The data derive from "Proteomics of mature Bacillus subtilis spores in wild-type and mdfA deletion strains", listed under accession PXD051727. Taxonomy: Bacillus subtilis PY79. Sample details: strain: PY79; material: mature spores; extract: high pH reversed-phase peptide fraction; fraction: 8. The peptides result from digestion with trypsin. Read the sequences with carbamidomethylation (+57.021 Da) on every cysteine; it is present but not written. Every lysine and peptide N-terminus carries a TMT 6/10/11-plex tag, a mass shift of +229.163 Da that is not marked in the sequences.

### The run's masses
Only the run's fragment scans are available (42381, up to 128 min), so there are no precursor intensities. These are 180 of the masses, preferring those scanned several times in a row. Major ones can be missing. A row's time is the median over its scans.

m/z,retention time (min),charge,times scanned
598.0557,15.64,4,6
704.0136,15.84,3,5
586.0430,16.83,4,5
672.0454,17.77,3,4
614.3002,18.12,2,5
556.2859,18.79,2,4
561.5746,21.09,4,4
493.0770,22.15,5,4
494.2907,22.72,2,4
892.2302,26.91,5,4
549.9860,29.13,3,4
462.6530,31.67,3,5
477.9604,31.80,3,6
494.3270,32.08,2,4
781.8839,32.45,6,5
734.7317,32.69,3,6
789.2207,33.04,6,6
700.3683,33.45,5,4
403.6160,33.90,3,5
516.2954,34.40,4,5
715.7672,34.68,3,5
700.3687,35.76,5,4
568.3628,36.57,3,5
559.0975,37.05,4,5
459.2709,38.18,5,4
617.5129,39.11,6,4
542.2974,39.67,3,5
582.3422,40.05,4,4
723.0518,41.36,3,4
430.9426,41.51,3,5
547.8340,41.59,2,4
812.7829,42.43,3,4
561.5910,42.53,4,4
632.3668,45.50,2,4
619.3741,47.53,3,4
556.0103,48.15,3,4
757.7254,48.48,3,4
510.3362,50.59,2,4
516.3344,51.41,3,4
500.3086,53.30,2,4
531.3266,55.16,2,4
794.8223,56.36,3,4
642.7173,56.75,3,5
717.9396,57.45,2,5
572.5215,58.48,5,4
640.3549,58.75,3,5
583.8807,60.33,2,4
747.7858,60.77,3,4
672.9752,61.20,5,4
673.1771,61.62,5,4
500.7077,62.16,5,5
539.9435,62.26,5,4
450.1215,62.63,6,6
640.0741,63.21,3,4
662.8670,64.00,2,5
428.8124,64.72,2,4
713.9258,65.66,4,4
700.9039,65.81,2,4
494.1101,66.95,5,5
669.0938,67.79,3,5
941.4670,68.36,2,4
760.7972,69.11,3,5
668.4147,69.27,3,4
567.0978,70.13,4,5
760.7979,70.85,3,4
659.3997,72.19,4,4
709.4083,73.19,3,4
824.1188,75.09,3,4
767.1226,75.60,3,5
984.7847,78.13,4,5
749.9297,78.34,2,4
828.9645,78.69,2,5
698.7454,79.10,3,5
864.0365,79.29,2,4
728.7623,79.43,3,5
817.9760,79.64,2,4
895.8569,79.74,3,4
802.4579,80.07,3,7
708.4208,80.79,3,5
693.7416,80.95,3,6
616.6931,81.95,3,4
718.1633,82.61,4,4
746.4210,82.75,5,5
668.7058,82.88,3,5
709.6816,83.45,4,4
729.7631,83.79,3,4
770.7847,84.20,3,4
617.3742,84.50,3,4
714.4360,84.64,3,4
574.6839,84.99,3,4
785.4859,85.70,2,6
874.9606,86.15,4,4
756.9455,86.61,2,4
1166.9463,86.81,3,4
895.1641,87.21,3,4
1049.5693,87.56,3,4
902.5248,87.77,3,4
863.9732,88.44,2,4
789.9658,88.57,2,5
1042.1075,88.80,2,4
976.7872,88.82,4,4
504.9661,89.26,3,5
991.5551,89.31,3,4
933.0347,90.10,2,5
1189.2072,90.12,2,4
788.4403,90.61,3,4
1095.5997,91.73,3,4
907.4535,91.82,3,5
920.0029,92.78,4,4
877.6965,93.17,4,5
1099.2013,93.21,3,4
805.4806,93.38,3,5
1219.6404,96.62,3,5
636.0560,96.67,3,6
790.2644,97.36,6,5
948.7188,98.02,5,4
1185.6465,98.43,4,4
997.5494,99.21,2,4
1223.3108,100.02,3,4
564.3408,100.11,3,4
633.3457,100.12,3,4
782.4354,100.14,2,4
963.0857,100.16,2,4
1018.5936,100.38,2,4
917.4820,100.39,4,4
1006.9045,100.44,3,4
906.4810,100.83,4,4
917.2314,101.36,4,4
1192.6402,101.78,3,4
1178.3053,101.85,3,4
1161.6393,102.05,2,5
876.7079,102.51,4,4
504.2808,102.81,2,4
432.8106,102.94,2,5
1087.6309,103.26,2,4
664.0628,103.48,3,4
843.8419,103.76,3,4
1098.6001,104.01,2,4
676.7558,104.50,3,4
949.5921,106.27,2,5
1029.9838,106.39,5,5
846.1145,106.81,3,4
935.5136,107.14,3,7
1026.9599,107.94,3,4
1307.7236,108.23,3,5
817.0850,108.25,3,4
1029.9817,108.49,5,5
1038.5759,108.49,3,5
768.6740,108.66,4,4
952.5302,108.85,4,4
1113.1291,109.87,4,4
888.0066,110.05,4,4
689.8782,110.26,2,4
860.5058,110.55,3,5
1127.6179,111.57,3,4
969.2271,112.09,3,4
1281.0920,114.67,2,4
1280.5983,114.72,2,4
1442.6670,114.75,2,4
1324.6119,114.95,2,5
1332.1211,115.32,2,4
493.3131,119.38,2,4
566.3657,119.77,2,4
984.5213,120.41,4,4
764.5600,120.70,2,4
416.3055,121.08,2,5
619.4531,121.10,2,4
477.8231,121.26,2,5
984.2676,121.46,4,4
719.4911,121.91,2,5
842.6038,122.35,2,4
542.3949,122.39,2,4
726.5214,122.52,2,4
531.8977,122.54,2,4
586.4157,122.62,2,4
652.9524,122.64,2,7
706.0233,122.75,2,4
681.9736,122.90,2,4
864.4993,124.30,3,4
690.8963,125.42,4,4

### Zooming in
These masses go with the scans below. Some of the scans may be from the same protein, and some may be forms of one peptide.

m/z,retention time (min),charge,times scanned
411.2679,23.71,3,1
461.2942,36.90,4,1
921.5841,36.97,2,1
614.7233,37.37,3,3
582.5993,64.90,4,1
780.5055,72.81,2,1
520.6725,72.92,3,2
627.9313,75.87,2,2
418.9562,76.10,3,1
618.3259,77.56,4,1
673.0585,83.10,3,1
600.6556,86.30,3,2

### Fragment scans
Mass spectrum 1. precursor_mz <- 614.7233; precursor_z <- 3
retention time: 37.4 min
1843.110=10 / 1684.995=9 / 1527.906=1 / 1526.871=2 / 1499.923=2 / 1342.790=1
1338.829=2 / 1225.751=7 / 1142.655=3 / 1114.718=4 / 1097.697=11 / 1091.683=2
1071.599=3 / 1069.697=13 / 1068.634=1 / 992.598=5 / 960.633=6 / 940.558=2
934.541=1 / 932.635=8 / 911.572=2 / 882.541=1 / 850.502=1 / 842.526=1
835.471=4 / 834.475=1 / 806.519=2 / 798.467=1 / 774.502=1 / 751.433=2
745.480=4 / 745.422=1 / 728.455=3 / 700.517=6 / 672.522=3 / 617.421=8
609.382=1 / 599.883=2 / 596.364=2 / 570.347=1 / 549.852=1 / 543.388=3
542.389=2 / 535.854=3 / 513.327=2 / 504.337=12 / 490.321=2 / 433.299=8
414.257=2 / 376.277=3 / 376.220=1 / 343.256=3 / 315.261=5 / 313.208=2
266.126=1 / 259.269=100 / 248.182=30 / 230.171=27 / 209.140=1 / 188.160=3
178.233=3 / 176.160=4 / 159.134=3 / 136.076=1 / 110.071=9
Peak assignments:
cleaved tag: 230.171
a5: 1069.697
y3: 504.337
b5: 1097.697
immonium H: 110.071
y4: 617.421
y2: 433.299
a4: 932.635
b6: 1225.751
b2: 700.517
b4: 960.633
a1: 315.261
y5: 745.480
y5-NH3: 728.455
a2: 672.522
b1: 343.256
y8: 1142.655
y1: 376.277
b7: 1338.829
y9: 1499.923
y6: 882.541
immonium Y: 136.076
Candidates:
#1 IKPYHQIAGK, probability 0.99

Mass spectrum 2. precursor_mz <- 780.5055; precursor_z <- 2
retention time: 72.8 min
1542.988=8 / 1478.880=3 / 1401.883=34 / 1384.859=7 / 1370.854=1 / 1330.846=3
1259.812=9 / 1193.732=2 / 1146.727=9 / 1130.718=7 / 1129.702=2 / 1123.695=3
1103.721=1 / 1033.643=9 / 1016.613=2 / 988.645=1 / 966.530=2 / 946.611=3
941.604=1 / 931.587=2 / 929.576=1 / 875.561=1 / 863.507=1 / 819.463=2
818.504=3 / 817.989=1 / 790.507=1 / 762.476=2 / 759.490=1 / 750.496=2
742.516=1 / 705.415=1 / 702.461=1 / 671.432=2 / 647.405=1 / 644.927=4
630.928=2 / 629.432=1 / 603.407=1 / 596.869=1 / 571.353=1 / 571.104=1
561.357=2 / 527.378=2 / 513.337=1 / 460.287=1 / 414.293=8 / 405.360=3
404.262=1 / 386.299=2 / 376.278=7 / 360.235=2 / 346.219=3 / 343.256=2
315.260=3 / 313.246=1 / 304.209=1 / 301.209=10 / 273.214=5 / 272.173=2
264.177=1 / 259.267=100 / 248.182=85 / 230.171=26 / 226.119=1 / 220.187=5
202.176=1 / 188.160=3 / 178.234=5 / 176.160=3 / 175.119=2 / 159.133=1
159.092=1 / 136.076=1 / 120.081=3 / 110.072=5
Peak assignments:
cleaved tag: 230.171
b1: 301.209
y8: 1146.727
y9: 1259.812
y7: 1033.643
b2: 414.293
a1: 273.214
b8++: 644.927
b6: 818.504
y6: 946.611
immonium F: 120.081
b3: 527.378
a2: 386.299
y2: 272.173
y7-NH3: 1016.613
y1: 175.119
y8-NH3: 1129.702
b7: 931.587
b5: 671.432
y6-NH3: 929.576
a6: 790.507
y3: 629.432
y4: 742.516
Candidates:
#1 ALLSGFLKPR, probability 0.99

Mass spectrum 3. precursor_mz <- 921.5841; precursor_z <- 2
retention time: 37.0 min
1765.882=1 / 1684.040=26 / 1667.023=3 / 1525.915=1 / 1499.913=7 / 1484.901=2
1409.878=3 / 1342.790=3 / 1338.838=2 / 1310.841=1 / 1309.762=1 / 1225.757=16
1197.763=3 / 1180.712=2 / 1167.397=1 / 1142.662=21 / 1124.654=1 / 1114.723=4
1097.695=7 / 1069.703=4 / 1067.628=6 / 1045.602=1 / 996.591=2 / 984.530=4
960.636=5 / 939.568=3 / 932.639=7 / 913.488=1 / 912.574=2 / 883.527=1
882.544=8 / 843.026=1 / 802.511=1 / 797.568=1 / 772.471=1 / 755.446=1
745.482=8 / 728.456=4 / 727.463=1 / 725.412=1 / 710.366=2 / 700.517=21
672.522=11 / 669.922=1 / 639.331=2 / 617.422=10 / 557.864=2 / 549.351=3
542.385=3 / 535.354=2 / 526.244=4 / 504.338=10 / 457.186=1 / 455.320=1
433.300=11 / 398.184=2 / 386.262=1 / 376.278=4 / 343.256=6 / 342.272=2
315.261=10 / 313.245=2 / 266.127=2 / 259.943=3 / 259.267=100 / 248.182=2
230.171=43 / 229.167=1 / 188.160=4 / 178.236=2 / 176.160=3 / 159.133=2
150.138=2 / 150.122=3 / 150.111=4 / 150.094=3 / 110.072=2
The same neutral mass as scan 1, at another charge and at about the same time. Recurring here: that scan's y1, y2, y3, y4, y5, y6, y8 and y9.
Peak assignments:
cleaved tag: 230.171
y8: 1142.662
b2: 700.517
b6: 1225.757
a2: 672.522
y2: 433.300
y3: 504.338
y4: 617.422
a1: 315.261
y6: 882.544
y5: 745.482
b5: 1097.695
a4: 932.639
y9: 1499.913
b1: 343.256
b4: 960.636
a5: 1069.703
int PYHQ: 526.244
y5-NH3: 728.456
y1: 376.278
b8: 1409.878
a6: 1197.763
b5++: 549.351
b7: 1338.838
int PYH: 398.184
int PYHQI: 639.331
int PYHQIA: 710.366
immonium H: 110.072
int KPYH: 755.446
y7: 1045.602
a7: 1310.841
b7++: 669.922
b3: 797.568
Candidates:
#1 IKPYHQIAGK, probability 0.99

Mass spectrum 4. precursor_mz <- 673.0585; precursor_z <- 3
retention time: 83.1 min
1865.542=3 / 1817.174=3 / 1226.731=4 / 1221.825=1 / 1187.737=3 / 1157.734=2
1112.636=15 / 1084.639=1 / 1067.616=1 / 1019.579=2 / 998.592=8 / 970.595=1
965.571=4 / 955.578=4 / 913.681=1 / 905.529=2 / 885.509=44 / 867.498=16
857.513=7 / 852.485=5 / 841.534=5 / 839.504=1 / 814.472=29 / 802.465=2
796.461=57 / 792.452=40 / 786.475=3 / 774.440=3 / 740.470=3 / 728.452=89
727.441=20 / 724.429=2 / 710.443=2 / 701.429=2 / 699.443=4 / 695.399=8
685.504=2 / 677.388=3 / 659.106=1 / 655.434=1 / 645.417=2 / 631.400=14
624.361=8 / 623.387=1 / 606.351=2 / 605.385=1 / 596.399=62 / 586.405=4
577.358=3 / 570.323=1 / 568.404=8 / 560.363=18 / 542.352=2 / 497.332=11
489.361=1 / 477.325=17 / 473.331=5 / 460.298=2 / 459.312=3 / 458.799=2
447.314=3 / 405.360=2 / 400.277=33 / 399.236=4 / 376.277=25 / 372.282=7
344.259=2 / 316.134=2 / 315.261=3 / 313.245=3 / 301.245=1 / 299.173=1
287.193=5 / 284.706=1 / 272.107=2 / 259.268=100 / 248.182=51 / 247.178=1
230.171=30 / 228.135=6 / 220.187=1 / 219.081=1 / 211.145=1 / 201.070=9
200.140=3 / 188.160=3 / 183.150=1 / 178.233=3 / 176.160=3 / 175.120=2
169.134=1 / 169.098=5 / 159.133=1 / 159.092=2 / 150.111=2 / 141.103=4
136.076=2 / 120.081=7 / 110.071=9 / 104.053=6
Peak assignments:
y5-CH4SO: 728.452
b4: 596.399
b6-H2O: 796.461
b7: 885.509
y5: 792.452
b2: 400.277
cleaved tag: 230.171
b6: 814.472
y1: 376.277
b5: 727.441
y3-CH4SO: 560.363
y2: 477.325
b7-H2O: 867.498
b9: 1112.636
y4-CH4SO: 631.400
b3: 497.332
int MS-H2O: 201.070
y4: 695.399
y3: 624.361
b8: 998.592
a4: 568.404
a2: 372.282
a7: 857.513
int IN: 228.135
immonium M: 104.053
int PA: 169.098
b1: 287.193
y6-CH4SO: 841.534
y7-CH4SO: 955.578
int PA-CO: 141.103
a5: 699.443
y10-CH4SO: 1226.731
int IN-CO: 200.140
y2-H2O: 459.312
a6: 786.475
y5-H2O: 774.440
y4-H2O: 677.388
y7: 1019.579
y2-NH3: 460.298
int PAM(ox): 316.134
y6: 905.529
y3-H2O: 606.351
a9: 1084.639
int MS: 219.081
int LP-CO: 183.150
int AIN: 299.173
a8: 970.595
int LP: 211.145
Candidates:
#1 GLPVMSAINLPAM(ox)TK, probability 0.99

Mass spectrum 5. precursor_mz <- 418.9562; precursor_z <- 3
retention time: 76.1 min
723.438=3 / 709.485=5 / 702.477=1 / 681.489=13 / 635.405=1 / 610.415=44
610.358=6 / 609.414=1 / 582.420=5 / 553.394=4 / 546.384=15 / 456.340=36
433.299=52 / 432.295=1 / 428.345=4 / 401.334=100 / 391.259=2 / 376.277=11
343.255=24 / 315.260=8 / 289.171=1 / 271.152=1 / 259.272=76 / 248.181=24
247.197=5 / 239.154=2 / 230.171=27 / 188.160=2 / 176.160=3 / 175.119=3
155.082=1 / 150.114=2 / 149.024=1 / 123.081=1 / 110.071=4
Peak assignments:
y2: 433.299
b4: 610.415
b2: 456.340
cleaved tag: 230.171
b1: 343.255
y3: 546.384
a5: 681.489
y1: 376.277
a1: 315.260
b5: 709.485
a4: 582.420
a2: 428.345
b3: 553.394
y5: 702.477
int PG: 155.082
Candidates:
#1 LLPGVLGK, probability 0.99

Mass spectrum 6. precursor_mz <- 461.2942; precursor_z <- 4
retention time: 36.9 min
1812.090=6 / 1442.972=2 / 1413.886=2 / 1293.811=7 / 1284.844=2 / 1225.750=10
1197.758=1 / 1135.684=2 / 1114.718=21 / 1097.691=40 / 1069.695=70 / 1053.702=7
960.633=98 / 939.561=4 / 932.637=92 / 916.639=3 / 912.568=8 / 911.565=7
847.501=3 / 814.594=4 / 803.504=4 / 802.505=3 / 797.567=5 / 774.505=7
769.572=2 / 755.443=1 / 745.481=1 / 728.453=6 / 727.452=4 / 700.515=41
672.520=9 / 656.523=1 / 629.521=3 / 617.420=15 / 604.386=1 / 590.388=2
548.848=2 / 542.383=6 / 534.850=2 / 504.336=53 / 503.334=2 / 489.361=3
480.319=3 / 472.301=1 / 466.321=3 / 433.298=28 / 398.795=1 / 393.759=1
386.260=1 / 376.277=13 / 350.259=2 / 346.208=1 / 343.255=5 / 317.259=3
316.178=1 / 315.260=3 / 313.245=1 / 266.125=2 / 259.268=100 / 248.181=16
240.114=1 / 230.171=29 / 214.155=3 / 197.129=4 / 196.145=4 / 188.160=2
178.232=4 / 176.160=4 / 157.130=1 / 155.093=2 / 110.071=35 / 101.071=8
Same neutral mass as scan 1, in a different charge state and at about the same time. The peaks in common include that scan's b4, b5, b6, y1, y2, y3, y4 and y5.
Peak assignments:
b4: 960.633
a4: 932.637
a5: 1069.695
y3: 504.336
b2: 700.515
b5: 1097.691
immonium H: 110.071
cleaved tag: 230.171
y2: 433.298
y4: 617.420
y1: 376.277
b6: 1225.750
a2: 672.520
immonium Q: 101.071
y5-NH3: 728.453
b1: 343.255
b3: 797.567
a1: 315.260
a3: 769.572
int HQ: 266.125
b4-NH3++: 472.301
int KPYH: 755.443
a6: 1197.758
y5: 745.481
Candidates:
#1 IKPYHQIAGK, probability 0.99

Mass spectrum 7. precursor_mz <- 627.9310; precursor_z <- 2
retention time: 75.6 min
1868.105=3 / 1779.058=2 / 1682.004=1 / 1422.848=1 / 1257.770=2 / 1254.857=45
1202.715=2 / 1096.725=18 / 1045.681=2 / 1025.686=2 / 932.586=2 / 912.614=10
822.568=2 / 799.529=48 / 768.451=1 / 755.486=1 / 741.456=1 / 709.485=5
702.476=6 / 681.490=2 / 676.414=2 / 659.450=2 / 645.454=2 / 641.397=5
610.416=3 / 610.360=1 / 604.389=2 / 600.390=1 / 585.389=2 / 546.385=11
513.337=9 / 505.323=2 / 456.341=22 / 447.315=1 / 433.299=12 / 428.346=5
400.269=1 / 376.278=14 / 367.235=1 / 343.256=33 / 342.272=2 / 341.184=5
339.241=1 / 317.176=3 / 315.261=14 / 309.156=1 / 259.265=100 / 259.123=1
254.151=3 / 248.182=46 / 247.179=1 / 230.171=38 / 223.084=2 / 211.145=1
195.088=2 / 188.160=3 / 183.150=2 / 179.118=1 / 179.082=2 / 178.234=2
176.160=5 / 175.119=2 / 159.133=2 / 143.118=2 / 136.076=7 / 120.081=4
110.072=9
Same neutral mass as scan 5, at another charge and at about the same time. Shared peaks include scan 5's b1, b2, b4, b5, y1, y2, y3 and y5.
Peak assignments:
y6: 799.529
precursor: 1254.857
cleaved tag: 230.171
b1: 343.256
b2: 456.341
y1: 376.278
a1: 315.261
y2: 433.299
y3: 546.385
y7: 912.614
y5: 702.476
a2: 428.346
b5: 709.485
b4: 610.416
int PGV: 254.151
a5: 681.490
y4: 645.454
b6: 822.568
int LPGV: 367.235
y6++: 400.269
Candidates:
#1 LLPGVLGK, probability 0.99

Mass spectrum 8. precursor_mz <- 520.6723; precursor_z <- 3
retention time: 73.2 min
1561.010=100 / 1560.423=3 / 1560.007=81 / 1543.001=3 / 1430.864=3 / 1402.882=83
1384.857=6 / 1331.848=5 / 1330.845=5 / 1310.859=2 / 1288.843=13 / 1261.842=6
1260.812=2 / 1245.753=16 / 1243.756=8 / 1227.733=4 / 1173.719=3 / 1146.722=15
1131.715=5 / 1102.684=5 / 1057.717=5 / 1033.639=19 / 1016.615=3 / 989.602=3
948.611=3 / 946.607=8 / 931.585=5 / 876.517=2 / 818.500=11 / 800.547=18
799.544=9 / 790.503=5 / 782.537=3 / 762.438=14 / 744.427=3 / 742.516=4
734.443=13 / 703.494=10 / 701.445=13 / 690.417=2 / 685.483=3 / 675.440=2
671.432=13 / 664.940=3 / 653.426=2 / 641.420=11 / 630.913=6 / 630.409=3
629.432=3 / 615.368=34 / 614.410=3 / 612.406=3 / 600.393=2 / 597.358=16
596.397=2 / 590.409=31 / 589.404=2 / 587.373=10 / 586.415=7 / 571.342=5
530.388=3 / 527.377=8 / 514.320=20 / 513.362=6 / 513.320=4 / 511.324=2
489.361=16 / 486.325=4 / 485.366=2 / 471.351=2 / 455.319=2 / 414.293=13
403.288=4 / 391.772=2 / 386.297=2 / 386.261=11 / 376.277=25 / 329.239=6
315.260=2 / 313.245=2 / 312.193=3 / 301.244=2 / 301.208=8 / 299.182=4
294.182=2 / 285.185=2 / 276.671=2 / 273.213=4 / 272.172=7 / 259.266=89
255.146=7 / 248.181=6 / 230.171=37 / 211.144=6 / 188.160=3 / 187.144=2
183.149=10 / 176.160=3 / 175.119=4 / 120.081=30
Same neutral mass as scan 2, at another charge and at about the same time. Recurring here: that scan's b7, y1, y2, y3, y4, y6, y7 and y8.
Peak assignments:
precursor 13C: 1561.010
precursor: 1560.007
cleaved tag: 230.171
immonium F: 120.081
y7: 1033.639
y8: 1146.722
b5: 671.432
b2: 414.293
b8: 1288.843
b6: 818.500
b1: 301.208
y6: 946.607
b3: 527.377
a4: 586.415
y2: 272.172
y2-NH3: 255.146
a6: 790.503
b7: 931.585
y1: 175.119
y4: 742.516
a1: 273.213
y7-NH3: 1016.615
y9++: 630.409
b4: 614.410
y3-NH3: 612.406
y3: 629.432
a2: 386.297
b4-H2O: 596.397
b5-H2O: 653.426
Candidates:
#1 ALLSGFLKPR, probability 0.99
Probably mixed in: VGQTFPLTIK (3+), giving y1 376.277, b2 386.261, y2 489.361, b3 514.320, y3 590.409, b4 615.368, y4 703.494, b5 762.438, y5 800.547

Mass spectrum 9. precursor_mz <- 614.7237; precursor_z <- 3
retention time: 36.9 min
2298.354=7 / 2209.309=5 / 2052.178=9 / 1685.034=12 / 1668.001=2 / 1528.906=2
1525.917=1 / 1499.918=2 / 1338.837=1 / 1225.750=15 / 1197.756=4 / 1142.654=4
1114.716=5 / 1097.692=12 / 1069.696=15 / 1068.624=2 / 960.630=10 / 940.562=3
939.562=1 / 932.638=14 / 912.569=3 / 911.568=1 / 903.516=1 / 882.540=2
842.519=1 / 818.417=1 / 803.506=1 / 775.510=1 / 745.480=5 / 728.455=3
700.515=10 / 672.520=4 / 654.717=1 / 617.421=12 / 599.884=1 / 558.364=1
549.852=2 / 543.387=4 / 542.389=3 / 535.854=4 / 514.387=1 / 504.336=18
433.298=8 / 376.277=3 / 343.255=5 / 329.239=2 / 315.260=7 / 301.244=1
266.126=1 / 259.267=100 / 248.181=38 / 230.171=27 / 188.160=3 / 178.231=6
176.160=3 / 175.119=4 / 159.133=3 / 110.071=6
Same precursor as scan 1. The peaks in common include scan 1's y1, y2, y3, y4, y5, y6, y8 and y9.
Peak assignments:
cleaved tag: 230.171
y3: 504.336
a5: 1069.696
b6: 1225.750
a4: 932.638
b5: 1097.692
y4: 617.421
b2: 700.515
b4: 960.630
y2: 433.298
a1: 315.260
immonium H: 110.071
y5: 745.480
b1: 343.255
a6: 1197.756
a2: 672.520
y8: 1142.654
y5-NH3: 728.455
y1: 376.277
y6: 882.540
y9: 1499.918
b7: 1338.837
Candidates:
#1 IKPYHQIAGK, probability 0.99

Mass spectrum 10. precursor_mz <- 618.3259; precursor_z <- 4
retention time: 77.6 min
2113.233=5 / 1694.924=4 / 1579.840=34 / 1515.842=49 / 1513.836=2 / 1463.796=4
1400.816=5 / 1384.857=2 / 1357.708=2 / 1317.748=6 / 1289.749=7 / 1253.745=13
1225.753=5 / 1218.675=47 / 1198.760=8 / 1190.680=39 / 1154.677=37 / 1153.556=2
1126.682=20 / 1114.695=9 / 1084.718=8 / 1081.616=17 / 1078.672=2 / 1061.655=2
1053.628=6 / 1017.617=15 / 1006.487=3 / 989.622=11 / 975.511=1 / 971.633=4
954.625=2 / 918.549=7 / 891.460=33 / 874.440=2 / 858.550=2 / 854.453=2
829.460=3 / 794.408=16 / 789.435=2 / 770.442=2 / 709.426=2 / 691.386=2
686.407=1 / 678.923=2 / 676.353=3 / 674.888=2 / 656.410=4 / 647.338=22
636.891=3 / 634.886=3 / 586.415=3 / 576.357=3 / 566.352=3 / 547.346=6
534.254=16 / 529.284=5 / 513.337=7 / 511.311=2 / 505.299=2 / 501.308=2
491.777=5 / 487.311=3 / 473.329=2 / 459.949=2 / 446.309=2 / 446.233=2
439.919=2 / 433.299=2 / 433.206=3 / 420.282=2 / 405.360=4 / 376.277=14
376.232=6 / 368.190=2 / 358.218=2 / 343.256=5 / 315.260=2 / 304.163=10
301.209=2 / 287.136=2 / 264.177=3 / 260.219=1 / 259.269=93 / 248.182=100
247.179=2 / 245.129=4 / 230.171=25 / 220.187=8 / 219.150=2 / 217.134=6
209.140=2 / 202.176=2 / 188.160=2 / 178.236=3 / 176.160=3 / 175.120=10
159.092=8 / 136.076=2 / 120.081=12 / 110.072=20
Peak assignments:
y7: 891.460
cleaved tag: 230.171
y5: 647.338
immonium H: 110.072
y6: 794.408
y4: 534.254
immonium F: 120.081
y2: 304.163
y1: 175.120
y8: 1006.487
y3: 433.206
b1: 301.209
y9: 1153.556
y2-NH3: 287.136
y7-NH3: 874.440
y7++: 446.233
Candidates:
#1 ARAFGM(ox)TVHVFDPFLTEER isolated at M+2, probability 0.98

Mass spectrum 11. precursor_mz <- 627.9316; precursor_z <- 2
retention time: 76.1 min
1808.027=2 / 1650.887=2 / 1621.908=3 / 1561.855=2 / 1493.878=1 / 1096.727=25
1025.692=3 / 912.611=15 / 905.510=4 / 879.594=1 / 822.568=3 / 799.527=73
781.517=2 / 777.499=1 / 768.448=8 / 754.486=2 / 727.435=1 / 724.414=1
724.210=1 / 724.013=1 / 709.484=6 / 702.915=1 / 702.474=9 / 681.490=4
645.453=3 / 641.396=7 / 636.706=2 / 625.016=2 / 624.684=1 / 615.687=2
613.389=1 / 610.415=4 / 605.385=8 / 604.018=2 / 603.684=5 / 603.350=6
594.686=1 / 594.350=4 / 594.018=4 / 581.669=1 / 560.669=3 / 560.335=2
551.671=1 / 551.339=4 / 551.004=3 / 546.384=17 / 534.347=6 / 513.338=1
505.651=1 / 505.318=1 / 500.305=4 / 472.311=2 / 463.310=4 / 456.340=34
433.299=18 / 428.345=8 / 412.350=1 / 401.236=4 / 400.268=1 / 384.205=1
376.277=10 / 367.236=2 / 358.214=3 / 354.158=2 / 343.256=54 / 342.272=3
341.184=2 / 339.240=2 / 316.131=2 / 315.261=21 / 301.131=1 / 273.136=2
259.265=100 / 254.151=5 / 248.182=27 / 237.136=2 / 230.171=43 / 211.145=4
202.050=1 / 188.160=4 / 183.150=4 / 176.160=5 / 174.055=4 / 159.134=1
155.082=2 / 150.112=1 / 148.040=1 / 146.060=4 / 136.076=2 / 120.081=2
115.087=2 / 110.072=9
Same precursor as scan 7. Shared peaks include that scan's y1, y2, y3, y4, y5, y6, y6++ and y7.
Peak assignments:
y6: 799.527
b1: 343.256
cleaved tag: 230.171
b2: 456.340
a1: 315.261
y2: 433.299
y3: 546.384
y7: 912.611
y1: 376.277
y5: 702.474
a2: 428.345
b5: 709.484
int PGV: 254.151
a5: 681.490
int LP: 211.145
int LP-CO: 183.150
b4: 610.415
y4: 645.453
b6: 822.568
int PG: 155.082
int LPGV: 367.236
y6++: 400.268
b7: 879.594
Candidates:
#1 LLPGVLGK, probability 0.99

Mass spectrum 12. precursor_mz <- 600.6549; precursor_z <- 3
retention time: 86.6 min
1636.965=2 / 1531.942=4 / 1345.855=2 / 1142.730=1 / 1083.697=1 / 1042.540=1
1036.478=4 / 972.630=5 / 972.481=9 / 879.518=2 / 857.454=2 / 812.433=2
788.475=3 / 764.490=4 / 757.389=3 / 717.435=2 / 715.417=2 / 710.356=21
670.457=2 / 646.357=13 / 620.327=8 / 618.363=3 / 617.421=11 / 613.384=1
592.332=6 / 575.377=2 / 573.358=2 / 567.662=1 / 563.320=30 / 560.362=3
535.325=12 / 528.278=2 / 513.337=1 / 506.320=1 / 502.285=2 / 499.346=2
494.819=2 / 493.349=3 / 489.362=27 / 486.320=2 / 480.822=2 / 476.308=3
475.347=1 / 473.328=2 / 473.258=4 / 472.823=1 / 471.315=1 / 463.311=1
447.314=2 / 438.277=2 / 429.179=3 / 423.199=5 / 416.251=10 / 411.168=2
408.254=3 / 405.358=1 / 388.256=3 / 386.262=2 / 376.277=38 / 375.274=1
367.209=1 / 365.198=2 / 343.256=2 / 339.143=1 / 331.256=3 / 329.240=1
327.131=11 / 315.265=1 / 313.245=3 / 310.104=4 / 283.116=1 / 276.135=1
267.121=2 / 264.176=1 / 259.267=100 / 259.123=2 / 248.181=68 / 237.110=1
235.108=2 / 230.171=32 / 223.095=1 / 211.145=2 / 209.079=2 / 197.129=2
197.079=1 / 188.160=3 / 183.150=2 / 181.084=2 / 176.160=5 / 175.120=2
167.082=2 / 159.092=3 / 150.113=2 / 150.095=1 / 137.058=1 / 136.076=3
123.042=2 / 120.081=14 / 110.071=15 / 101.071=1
Peak assignments:
y1: 376.277
cleaved tag: 230.171
b2: 563.320
y2: 489.362
b3: 710.356
immonium F: 120.081
b3-CH4SO: 646.357
a2: 535.325
int PND: 327.131
y3: 617.421
b1: 416.251
b6-CH4SO: 972.481
y4: 764.490
b6: 1036.478
a1: 388.256
immonium W: 159.092
y5: 879.518
b5-CH4SO: 857.454
immonium Q: 101.071
Candidates:
#1 WFM(ox)PNDFQLK, probability 0.99

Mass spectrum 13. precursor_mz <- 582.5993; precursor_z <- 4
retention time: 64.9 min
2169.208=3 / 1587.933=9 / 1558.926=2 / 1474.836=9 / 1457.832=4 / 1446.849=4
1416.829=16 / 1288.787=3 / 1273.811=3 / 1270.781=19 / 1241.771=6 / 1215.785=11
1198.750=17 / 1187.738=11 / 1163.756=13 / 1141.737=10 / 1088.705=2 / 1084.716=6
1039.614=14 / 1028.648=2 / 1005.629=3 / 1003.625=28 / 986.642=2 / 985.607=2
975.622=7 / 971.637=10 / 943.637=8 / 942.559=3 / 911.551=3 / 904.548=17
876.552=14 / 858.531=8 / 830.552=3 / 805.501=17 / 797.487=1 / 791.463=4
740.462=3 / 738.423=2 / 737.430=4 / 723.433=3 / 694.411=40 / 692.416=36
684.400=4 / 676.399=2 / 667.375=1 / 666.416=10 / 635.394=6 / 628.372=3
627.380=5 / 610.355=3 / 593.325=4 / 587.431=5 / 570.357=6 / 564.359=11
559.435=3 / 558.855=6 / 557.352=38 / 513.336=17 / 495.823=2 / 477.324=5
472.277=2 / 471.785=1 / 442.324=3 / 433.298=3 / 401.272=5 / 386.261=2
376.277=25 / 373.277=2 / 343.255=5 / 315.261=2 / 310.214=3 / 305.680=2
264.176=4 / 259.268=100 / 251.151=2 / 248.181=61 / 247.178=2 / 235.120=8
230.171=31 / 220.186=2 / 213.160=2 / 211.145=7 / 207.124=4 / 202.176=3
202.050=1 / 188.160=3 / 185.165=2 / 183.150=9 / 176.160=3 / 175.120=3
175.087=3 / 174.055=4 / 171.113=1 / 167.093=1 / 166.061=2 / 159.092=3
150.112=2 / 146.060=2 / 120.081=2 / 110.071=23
Peak assignments:
b4: 694.411
b3: 557.352
y5: 692.416
cleaved tag: 230.171
b7: 1003.625
y1: 376.277
immonium H: 110.071
b10-H2O: 1270.781
b6: 904.548
y6: 805.501
a6: 876.552
y8: 1039.614
y3: 564.359
b9: 1187.738
a4: 666.416
a7: 975.622
b8++: 558.855
y4: 635.394
b1: 343.255
y2: 477.324
b5: 791.463
b2: 442.324
b10: 1288.787
int PLV: 310.214
y7: 942.559
y16++++: 472.277
b4-H2O: 676.399
a1: 315.261
b7-H2O: 985.607
y7++: 471.785
Candidates:
#1 LVDHPLVIATPHLGASTK, probability 0.99

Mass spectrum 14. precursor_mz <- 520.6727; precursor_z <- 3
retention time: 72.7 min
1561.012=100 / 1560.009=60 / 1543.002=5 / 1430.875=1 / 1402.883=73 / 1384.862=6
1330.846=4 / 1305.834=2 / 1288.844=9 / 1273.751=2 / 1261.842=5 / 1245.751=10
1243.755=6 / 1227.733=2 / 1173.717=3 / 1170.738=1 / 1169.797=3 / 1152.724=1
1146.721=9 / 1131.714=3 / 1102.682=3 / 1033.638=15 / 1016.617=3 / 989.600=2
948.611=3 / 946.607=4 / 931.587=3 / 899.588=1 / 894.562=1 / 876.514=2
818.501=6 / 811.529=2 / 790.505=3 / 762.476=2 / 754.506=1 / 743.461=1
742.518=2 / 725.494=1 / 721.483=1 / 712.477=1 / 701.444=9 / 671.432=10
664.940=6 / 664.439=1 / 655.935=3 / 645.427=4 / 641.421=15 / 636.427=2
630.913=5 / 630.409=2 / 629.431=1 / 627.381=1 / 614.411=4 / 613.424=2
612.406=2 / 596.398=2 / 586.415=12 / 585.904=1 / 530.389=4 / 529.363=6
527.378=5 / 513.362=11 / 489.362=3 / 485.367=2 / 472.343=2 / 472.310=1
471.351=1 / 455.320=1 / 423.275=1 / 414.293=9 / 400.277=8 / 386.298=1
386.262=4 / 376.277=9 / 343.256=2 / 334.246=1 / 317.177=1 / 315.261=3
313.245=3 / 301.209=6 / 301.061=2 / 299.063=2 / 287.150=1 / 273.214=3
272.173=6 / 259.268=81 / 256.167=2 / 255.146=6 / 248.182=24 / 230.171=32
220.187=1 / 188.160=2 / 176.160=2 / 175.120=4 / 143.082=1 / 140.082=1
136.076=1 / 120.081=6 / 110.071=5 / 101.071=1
The same neutral mass as scan 2, in a different charge state and at about the same time. Recurring here: scan 2's b7, y1, y2, y3, y4, y6, y7 and y8.
Peak assignments:
precursor 13C: 1561.012
precursor: 1560.009
cleaved tag: 230.171
y7: 1033.638
a4: 586.415
b5: 671.432
y8: 1146.721
b2: 414.293
b8: 1288.844
b6: 818.501
b1: 301.209
immonium F: 120.081
y2: 272.173
y2-NH3: 255.146
b3: 527.378
y6: 946.607
y1: 175.120
b4: 614.411
b7: 931.587
a6: 790.505
a1: 273.214
y7-NH3: 1016.617
y9++: 630.409
b4-H2O: 596.398
y3-NH3: 612.406
y4: 742.518
y3: 629.431
y4-NH3: 725.494
a2: 386.298
Candidates:
#1 ALLSGFLKPR, probability 0.99

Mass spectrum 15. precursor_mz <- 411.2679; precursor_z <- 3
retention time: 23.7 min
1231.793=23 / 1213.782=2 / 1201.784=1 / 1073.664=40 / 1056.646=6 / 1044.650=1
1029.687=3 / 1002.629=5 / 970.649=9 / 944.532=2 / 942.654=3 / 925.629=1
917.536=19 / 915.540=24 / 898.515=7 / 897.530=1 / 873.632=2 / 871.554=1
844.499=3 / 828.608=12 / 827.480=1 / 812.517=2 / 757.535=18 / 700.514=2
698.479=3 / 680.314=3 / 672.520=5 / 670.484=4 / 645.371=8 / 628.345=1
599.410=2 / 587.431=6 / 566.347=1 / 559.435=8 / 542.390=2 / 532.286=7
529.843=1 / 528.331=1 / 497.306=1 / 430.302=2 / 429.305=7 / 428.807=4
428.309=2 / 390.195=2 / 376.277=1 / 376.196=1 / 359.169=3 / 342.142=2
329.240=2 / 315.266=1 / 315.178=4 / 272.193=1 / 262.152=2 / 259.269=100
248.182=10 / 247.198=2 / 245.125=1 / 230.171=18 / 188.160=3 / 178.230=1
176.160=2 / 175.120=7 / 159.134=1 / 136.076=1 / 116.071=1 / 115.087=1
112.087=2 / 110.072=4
Peak assignments:
precursor: 1231.793
cleaved tag: 230.171
b3: 757.535
b5: 970.649
a1: 559.435
y6: 645.371
y1: 175.120
y5: 532.286
b1: 587.431
a2: 672.520
b4++: 428.807
a5: 942.654
y3-NH3: 359.169
b2: 700.514
y2: 262.152
immonium R-NH3: 112.087
y2-NH3: 245.125
y3: 376.196
y6-NH3: 628.345
Candidates:
#1 KIGVNSR, probability 0.99

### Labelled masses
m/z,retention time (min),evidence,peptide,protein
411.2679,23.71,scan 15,KIGVNSR,serA
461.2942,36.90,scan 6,IKPYHQIAGK,serA
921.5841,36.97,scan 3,IKPYHQIAGK,serA
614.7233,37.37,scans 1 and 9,IKPYHQIAGK,serA
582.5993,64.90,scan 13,LVDHPLVIATPHLGASTK,serA
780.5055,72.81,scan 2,ALLSGFLKPR,serA
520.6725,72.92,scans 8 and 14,ALLSGFLKPR,serA
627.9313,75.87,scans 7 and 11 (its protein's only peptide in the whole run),LLPGVLGK,trmD (rests on one peptide)
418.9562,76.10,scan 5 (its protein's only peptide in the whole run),LLPGVLGK,trmD (rests on one peptide)
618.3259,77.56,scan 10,ARAFGM(ox)TVHVFDPFLTEER isolated at M+2,serA
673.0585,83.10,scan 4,GLPVMSAINLPAM(ox)TK,serA
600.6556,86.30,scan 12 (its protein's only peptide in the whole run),WFM(ox)PNDFQLK,yndB (rests on one peptide)

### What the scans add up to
- Scans 1, 2, 3, 4, 6, 8, 9, 10, 13, 14 and 15: 6 peptides of D-3-phosphoglycerate dehydrogenase (serA, P35136). These scans cover residues 157-175, 178-184, 265-282, 302-316, 322-331 and 366-375 of its 525 residues.